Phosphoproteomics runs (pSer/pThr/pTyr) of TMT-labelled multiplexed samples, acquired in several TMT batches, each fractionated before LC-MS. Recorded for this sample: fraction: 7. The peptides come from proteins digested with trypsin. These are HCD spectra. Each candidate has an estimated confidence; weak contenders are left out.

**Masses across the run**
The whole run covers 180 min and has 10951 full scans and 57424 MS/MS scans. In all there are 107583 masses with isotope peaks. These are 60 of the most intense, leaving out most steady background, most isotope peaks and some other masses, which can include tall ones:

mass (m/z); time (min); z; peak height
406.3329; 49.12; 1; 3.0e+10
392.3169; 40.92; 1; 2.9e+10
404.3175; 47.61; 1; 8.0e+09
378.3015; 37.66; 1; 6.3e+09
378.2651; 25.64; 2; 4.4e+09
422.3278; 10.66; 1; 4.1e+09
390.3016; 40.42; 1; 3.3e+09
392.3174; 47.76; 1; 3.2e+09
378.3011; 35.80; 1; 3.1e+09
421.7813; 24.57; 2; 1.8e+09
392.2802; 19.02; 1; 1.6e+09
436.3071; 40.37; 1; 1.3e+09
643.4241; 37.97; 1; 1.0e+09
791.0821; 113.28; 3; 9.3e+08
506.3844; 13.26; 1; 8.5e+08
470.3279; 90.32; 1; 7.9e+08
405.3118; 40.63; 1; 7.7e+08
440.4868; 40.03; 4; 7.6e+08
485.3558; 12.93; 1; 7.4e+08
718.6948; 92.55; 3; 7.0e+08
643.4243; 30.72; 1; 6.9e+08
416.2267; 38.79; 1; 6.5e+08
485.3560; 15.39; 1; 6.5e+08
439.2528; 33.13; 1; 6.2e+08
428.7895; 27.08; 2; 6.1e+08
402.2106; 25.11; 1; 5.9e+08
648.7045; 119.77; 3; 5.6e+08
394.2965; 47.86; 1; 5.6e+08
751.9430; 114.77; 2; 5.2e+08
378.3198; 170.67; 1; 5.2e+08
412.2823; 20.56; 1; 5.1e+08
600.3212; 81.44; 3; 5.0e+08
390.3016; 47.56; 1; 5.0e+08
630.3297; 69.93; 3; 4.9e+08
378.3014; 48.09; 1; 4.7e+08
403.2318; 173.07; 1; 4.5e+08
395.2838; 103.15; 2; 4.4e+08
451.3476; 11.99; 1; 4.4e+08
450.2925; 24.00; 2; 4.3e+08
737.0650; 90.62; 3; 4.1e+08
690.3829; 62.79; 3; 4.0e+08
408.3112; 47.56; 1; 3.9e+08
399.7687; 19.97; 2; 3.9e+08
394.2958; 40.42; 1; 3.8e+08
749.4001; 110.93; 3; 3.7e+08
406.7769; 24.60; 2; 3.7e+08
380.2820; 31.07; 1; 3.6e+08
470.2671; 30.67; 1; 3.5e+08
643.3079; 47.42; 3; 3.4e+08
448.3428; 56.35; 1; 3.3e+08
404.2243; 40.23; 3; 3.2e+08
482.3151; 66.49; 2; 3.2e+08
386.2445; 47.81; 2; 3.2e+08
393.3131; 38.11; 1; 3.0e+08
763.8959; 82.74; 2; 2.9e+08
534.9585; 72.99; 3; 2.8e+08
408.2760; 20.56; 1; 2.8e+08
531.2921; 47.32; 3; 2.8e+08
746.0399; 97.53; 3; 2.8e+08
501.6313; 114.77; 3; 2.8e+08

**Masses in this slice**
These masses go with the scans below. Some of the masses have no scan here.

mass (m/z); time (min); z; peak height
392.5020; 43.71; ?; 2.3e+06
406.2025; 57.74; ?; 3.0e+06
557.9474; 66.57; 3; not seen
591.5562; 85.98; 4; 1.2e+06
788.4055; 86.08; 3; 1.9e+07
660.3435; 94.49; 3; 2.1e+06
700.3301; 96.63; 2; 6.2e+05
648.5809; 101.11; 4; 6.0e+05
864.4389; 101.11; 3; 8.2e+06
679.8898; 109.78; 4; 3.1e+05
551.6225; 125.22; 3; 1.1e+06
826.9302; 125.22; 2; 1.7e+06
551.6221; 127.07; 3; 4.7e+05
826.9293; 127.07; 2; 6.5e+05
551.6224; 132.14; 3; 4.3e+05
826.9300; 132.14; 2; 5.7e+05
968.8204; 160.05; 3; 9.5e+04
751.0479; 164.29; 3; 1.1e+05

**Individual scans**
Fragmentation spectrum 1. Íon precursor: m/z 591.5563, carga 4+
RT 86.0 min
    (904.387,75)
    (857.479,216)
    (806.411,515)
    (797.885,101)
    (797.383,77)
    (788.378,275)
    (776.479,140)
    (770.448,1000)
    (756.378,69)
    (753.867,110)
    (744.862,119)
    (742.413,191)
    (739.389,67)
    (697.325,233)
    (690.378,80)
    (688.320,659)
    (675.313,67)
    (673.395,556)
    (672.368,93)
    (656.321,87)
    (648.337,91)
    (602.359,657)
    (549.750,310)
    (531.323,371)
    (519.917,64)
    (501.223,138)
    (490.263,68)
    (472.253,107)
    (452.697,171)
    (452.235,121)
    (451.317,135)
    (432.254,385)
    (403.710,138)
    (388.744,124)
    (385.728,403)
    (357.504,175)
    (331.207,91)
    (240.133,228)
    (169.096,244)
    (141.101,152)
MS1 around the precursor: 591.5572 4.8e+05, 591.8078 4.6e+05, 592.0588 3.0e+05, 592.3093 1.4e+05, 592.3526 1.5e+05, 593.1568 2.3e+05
Call: [TMTpro]-M[Oxidation]DRT[Phospho]PPPPTLSPAAVTVGR
Conf.: probable
Assigned peaks:
141.101: internal PA-28
169.096: internal PA
240.133: internal PAA
331.207: y3
385.728: y8(2+)
403.710: b4-98(2+)
432.254: y4
452.235: b5-98(2+)
452.697: b4(2+)
490.263: internal PPPPT
501.223: b5(2+)
531.323: y5
549.750: b6(2+)
602.359: y6
648.337: b9-98(2+)
673.395: y7
688.320: b9-18(2+)
697.325: b9(2+)
744.862: b10-18(2+)
753.867: b10(2+)
770.448: y8
788.378: b11-18(2+)
797.383: b11(2+)
797.885: b11(2+)+i
806.411: b4-98
857.479: y9
904.387: b4

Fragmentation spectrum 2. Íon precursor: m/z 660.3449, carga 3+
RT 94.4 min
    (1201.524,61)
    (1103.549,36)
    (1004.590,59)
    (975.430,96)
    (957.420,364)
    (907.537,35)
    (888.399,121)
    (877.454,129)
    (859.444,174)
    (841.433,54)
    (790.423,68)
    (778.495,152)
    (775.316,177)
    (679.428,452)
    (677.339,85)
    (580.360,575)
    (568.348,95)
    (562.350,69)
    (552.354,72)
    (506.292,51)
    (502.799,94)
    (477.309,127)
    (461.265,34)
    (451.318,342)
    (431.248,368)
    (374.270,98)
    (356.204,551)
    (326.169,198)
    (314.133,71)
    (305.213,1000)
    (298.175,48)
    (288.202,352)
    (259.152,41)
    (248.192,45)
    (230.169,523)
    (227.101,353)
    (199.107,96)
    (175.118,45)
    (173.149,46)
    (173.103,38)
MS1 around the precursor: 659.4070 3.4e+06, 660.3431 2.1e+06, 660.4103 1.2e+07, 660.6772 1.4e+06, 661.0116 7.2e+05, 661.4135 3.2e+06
Call: [TMTpro]-SS[Phospho]SELSPEVVEK[TMTpro]
Conf.: uncertain
Next best: [TMTpro]-SSS[Phospho]ELSPEVVEK[TMTpro] [outside chance]; [TMTpro]-S[Phospho]SSELSPEVVEK[TMTpro] [outside chance]
Localization is not certain.
Assigned peaks, assuming the first:
298.175: internal LSP
305.213: cleaved tag
314.133: internal SPE
326.169: internal PEV
451.318: y1
461.265: b2-98
502.799: y6(2+)
562.350: y2-18
580.360: y2
677.339: b4-98
679.428: y3
775.316: b4
778.495: y4
790.423: b5-98
877.454: b6-98
888.399: b5
907.537: y5
957.420: b6-18
975.430: b6
1004.590: y6
1103.549: b8-98
1201.524: b8

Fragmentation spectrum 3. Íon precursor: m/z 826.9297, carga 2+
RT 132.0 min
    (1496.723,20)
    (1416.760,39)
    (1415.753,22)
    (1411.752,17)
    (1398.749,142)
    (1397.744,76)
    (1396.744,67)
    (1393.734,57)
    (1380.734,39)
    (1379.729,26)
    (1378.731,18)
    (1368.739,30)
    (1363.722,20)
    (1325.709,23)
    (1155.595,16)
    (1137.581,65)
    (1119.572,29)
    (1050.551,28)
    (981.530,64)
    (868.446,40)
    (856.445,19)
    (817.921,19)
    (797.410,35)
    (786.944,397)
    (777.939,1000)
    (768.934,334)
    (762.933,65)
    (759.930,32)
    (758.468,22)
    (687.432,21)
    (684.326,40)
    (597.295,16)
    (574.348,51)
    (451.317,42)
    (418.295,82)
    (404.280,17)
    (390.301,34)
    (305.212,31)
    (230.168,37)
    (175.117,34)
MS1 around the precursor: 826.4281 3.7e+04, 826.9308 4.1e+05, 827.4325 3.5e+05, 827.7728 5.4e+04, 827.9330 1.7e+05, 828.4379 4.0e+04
Call: [TMTpro]-LSS[Phospho]LALSSFSTR
Conf.: probable
Next best: [TMTpro]-LS[Phospho]SLALSSFSTR [outside chance]
Localization is not certain.
Assigned peaks, assuming the first:
175.117: y1
305.212: cleaved tag
390.301: a1
418.295: b1
574.348: b3-98
597.295: y5
684.326: y6
687.432: b4-98
758.468: b5-98
777.939: prec-98(2+)
797.410: y7
817.921: prec-18(2+)
856.445: b5
868.446: y8
981.530: y9
1050.551: y10-98
1137.581: y11-98

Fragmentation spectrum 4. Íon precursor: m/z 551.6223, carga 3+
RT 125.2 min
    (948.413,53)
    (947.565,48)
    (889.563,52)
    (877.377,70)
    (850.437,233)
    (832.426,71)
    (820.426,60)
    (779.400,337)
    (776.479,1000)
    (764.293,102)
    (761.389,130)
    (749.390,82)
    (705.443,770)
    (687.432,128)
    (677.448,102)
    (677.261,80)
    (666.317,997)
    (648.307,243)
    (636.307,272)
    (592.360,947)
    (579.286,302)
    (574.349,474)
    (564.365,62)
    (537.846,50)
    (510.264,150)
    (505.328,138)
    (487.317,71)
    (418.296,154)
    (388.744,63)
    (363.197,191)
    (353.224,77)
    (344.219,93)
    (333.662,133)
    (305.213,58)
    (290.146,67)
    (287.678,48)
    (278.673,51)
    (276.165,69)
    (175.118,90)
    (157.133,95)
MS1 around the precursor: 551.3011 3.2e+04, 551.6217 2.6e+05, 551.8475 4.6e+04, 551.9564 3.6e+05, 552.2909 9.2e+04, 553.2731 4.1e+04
Call: [TMTpro]-LSSLALSS[Phospho]FSTR
Conf.: secure
Assigned peaks:
175.118: y1
276.165: y2
290.146: y5-98(2+)
305.213: cleaved tag
333.662: y6-98(2+)
363.197: y3
418.296: b1
487.317: b2-18
505.328: b2
510.264: y4
564.365: a3
574.349: b3-18
579.286: y5-98
592.360: b3
666.317: y6-98
677.261: y5
677.448: a4
687.432: b4-18
705.443: b4
764.293: y6
776.479: b5
779.400: y7-98
850.437: y8-98
877.377: y7
889.563: b6
948.413: y8

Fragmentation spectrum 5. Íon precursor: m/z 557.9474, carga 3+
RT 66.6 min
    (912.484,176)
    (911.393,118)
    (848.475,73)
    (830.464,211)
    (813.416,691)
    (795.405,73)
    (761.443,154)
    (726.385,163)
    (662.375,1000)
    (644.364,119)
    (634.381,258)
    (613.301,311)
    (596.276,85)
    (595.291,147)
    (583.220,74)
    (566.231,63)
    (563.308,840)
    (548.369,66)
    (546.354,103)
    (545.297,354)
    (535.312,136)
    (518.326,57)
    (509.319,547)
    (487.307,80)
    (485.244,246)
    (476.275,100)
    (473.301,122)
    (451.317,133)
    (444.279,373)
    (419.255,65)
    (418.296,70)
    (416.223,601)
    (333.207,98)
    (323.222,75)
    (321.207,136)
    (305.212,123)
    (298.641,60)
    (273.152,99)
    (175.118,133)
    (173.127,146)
Call: [TMTpro]-NGSVVSLQS[Phospho]PGSR
Conf.: secure
Assigned peaks:
175.118: y1
305.212: cleaved tag
416.223: y4
419.255: b1
476.275: b2
485.244: y5-98
535.312: a3
545.297: b3-18
563.308: b3
583.220: y5
613.301: y6-98
634.381: a4
644.364: b4-18
662.375: b4
726.385: y7-98
761.443: b5
813.416: y8-98
830.464: b6-18
848.475: b6
911.393: y8
912.484: y9-98

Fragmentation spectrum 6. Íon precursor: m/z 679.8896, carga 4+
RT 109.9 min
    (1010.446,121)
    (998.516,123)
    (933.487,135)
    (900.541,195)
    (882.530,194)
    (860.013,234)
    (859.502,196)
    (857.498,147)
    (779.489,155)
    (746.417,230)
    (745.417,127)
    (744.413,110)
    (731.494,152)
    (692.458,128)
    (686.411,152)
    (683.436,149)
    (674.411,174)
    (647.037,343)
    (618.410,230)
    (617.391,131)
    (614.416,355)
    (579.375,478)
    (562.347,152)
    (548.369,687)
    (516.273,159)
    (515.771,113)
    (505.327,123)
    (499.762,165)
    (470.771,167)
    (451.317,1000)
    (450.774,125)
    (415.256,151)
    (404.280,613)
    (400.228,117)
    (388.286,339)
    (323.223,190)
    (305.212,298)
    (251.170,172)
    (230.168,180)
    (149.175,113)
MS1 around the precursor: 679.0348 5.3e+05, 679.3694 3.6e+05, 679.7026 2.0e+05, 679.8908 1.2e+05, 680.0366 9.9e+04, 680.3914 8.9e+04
Call: [TMTpro]-VPLSQATDGLK[TMTpro]PVSS[Phospho]PK[TMTpro]
Conf.: probable
Assigned peaks:
305.212: cleaved tag
404.280: b1
450.774: y6-98(2+)
451.317: y1
499.762: y6(2+)
548.369: y2
614.416: b3
617.391: y3-98
683.436: b4-18
860.013: b11(2+)
882.530: b6-18
900.541: b6
998.516: y6

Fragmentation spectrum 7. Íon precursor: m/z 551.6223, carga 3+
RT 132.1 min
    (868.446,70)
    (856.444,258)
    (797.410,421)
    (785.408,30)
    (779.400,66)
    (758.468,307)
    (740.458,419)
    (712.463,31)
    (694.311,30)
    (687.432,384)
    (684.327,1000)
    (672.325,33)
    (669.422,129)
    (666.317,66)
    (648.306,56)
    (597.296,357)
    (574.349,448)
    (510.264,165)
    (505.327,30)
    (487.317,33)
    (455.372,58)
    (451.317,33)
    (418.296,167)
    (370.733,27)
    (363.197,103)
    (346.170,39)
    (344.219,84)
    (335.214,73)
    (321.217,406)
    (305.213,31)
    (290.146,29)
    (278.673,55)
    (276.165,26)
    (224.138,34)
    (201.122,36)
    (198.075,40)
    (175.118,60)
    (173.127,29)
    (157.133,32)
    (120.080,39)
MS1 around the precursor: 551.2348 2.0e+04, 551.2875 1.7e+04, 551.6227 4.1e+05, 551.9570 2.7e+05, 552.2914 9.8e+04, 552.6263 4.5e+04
The same precursor as scan 4, but 7 min later. A modification may sit on another residue here, which would move the fragments between the two sites. The peaks in common include scan 4's b1, b2, y1, y2, y3 and y4.
Call: [TMTpro]-LSS[Phospho]LALSSFSTR
Conf.: probable
Next best: [TMTpro]-LS[Phospho]SLALSSFSTR [outside chance]
Localization is not certain.
Assigned peaks, assuming the first:
120.080: Imm-F
173.127: internal LS-28
175.118: y1
201.122: internal LS
276.165: y2
290.146: y5-18(2+)
305.213: cleaved tag
346.170: y3-17
363.197: y3
418.296: b1
487.317: b2-18
505.327: b2
510.264: y4
574.349: b3-98
597.296: y5
666.317: y6-18
672.325: b3
684.327: y6
687.432: b4-98
758.468: b5-98
779.400: y7-18
785.408: b4
797.410: y7
856.444: b5
868.446: y8

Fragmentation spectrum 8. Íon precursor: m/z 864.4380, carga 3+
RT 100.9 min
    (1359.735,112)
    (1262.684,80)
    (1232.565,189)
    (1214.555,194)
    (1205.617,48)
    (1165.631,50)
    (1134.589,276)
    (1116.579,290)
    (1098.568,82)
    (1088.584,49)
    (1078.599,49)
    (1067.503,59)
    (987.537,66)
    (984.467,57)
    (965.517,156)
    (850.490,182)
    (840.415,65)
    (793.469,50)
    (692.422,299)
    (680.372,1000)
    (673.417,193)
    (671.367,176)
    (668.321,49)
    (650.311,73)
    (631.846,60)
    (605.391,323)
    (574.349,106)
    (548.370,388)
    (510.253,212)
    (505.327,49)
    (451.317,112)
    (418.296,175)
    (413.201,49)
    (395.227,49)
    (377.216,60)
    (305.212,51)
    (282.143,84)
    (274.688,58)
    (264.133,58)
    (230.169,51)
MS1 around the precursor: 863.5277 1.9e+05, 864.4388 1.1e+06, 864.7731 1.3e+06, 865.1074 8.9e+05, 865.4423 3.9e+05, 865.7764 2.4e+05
Call: [TMTpro]-LSS[Phospho]VSGSTEPPSLDGTSGPK[TMTpro]
Conf.: probable
Assigned peaks:
264.133: internal PPS-18
274.688: y2(2+)
282.143: internal PPS
305.212: cleaved tag
395.227: internal PPSL
413.201: internal PSLD
418.296: b1
451.317: y1
505.327: b2
510.253: internal PPSLD
548.370: y2
574.349: b3-98
605.391: y3
631.846: y10(2+)
671.367: y11-18(2+)
673.417: b4-98
680.372: y11(2+)
692.422: y4
793.469: y5
840.415: b5-18
850.490: y6
965.517: y7
984.467: b7-18
1078.599: y8
1134.589: b9-98
1165.631: y9
1214.555: b9-18
1232.565: b9
1262.684: y10
1359.735: y11

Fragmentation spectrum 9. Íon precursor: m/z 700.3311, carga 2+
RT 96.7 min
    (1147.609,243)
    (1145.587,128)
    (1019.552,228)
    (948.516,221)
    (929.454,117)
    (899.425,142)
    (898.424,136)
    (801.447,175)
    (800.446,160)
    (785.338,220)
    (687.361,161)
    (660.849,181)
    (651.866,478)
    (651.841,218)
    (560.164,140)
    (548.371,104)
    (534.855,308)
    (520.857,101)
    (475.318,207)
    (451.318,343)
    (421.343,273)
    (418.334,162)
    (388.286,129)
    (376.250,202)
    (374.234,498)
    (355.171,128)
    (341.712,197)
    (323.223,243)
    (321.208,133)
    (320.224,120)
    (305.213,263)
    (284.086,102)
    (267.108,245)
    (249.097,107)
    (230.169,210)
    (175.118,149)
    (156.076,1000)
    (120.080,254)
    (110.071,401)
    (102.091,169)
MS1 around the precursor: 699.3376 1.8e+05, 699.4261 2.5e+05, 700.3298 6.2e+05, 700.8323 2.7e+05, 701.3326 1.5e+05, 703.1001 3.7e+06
Call: [TMTpro]-S[Phospho]PSELFAQH
Conf.: probable
Assigned peaks:
110.071: Imm-H
120.080: Imm-F
156.076: y1
267.108: y2-17
305.213: cleaved tag
355.171: y3
687.361: b4-98
785.338: b4
800.446: b5-98
898.424: b5
899.425: b5+i

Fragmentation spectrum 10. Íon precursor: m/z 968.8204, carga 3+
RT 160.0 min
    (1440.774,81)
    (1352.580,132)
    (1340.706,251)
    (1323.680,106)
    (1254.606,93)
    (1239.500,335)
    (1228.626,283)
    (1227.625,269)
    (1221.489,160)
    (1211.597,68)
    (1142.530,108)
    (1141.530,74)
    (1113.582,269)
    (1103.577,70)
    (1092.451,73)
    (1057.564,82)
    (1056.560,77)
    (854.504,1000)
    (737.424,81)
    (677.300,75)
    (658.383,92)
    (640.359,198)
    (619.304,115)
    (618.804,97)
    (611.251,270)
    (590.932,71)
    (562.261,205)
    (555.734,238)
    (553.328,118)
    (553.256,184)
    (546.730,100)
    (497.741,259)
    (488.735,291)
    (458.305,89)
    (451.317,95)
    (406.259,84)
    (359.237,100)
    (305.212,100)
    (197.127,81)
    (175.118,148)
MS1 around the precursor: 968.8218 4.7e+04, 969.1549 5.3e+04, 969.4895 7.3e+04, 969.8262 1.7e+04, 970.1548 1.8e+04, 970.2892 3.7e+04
Call: [TMTpro]-TFSSS[Phospho]DTELLVLNGSDPVAEVAIR
Conf.: uncertain
Next best: [TMTpro]-TFSS[Phospho]SDTELLVLNGSDPVAEVAIR [uncertain]
Localization is not certain.
Assigned peaks, assuming the first:
175.118: y1
197.127: internal PV
305.212: cleaved tag
359.237: y3
406.259: b1
458.305: y4
553.328: b2
640.359: b3
658.383: y6
854.504: y8
1056.560: y10
1057.564: y10+i
1092.451: b7-18
1113.582: y11
1141.530: b8-98
1221.489: b8-18
1227.625: y12
1228.626: y12+i
1239.500: b8
1254.606: b9-98
1323.680: y13-17
1340.706: y13
1352.580: b9

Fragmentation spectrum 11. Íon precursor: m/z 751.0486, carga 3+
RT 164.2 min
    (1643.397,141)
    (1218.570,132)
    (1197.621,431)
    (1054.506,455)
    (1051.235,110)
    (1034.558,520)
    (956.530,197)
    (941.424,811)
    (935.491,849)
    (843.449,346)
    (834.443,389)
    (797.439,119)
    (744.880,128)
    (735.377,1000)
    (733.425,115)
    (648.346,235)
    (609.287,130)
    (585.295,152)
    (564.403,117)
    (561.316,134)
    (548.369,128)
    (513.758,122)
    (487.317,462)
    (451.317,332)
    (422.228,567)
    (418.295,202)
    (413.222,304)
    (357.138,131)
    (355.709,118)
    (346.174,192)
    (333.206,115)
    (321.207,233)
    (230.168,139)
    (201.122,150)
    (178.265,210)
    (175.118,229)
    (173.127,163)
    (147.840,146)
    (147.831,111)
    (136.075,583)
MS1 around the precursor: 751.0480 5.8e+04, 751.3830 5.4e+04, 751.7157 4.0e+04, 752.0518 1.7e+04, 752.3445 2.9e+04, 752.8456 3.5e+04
Call: [TMTpro]-LS[Phospho]PGSDIYVTVSSMALAR
Conf.: secure
Assigned peaks:
136.075: Imm-Y
173.127: internal VT-28
175.118: y1
201.122: internal VT
357.138: internal PGSD
418.295: b1
487.317: b2-98
561.316: y5
585.295: b2
648.346: y6
735.377: y7
834.443: y8
843.449: b6-98
935.491: y9
941.424: b6
956.530: b7-98
1034.558: y10
1054.506: b7
1197.621: y11

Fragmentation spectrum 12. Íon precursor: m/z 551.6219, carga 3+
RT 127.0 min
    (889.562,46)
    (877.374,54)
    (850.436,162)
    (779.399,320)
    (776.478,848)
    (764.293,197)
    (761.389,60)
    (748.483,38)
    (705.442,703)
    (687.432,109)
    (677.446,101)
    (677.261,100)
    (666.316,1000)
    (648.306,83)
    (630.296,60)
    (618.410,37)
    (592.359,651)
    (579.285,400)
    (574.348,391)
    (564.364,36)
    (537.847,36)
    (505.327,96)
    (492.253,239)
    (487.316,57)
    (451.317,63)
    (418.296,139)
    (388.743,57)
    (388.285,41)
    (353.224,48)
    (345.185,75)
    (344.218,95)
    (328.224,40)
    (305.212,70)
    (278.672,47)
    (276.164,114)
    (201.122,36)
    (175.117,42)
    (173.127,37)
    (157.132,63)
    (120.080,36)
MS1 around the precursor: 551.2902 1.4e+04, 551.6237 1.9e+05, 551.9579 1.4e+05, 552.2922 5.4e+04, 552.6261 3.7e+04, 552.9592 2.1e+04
The same precursor as scan 4, but 2 min later. A modification may sit on another residue here, which would move the fragments between the two sites. Shared peaks include that scan's b4, b5, b6, y1, y2, y5, y6 and y7.
Call: [TMTpro]-LSSLALSSFS[Phospho]TR
Conf.: probable
Assigned peaks:
120.080: Imm-F
173.127: internal SL-28
175.117: y1
201.122: internal SL
276.164: y2
305.212: cleaved tag
345.185: y3-98
418.296: b1
487.316: b2-18
492.253: y4-98
505.327: b2
564.364: a3
574.348: b3-18
579.285: y5-98
592.359: b3
666.316: y6-98
677.261: y5
677.446: a4
687.432: b4-18
705.442: b4
748.483: a5
764.293: y6
776.478: b5
779.399: y7-98
850.436: y8-98
877.374: y7
889.562: b6

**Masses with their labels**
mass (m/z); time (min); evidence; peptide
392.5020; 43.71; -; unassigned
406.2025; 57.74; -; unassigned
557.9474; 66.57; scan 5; [TMTpro]-NGSVVSLQS[Phospho]PGSR
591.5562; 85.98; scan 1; [TMTpro]-M[Oxidation]DRT[Phospho]PPPPTLSPAAVTVGR
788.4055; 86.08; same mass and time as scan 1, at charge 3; [TMTpro]-M[Oxidation]DRT[Phospho]PPPPTLSPAAVTVGR
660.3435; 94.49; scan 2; [TMTpro]-SS[Phospho]SELSPEVVEK[TMTpro] (site uncertain)
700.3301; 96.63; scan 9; [TMTpro]-S[Phospho]PSELFAQH
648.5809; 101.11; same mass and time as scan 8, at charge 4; [TMTpro]-LSS[Phospho]VSGSTEPPSLDGTSGPK[TMTpro]
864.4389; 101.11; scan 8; [TMTpro]-LSS[Phospho]VSGSTEPPSLDGTSGPK[TMTpro]
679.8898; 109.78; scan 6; [TMTpro]-VPLSQATDGLK[TMTpro]PVSS[Phospho]PK[TMTpro]
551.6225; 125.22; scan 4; [TMTpro]-LSSLALSS[Phospho]FSTR
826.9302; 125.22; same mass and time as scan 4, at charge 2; [TMTpro]-LSSLALSS[Phospho]FSTR
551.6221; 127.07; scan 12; [TMTpro]-LSSLALSSFS[Phospho]TR
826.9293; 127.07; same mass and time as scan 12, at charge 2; [TMTpro]-LSSLALSSFS[Phospho]TR
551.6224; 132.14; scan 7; [TMTpro]-LSS[Phospho]LALSSFSTR (site uncertain)
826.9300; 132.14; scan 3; [TMTpro]-LSS[Phospho]LALSSFSTR (site uncertain)
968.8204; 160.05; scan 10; [TMTpro]-TFSSS[Phospho]DTELLVLNGSDPVAEVAIR (site uncertain)
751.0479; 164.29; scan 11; [TMTpro]-LS[Phospho]PGSDIYVTVSSMALAR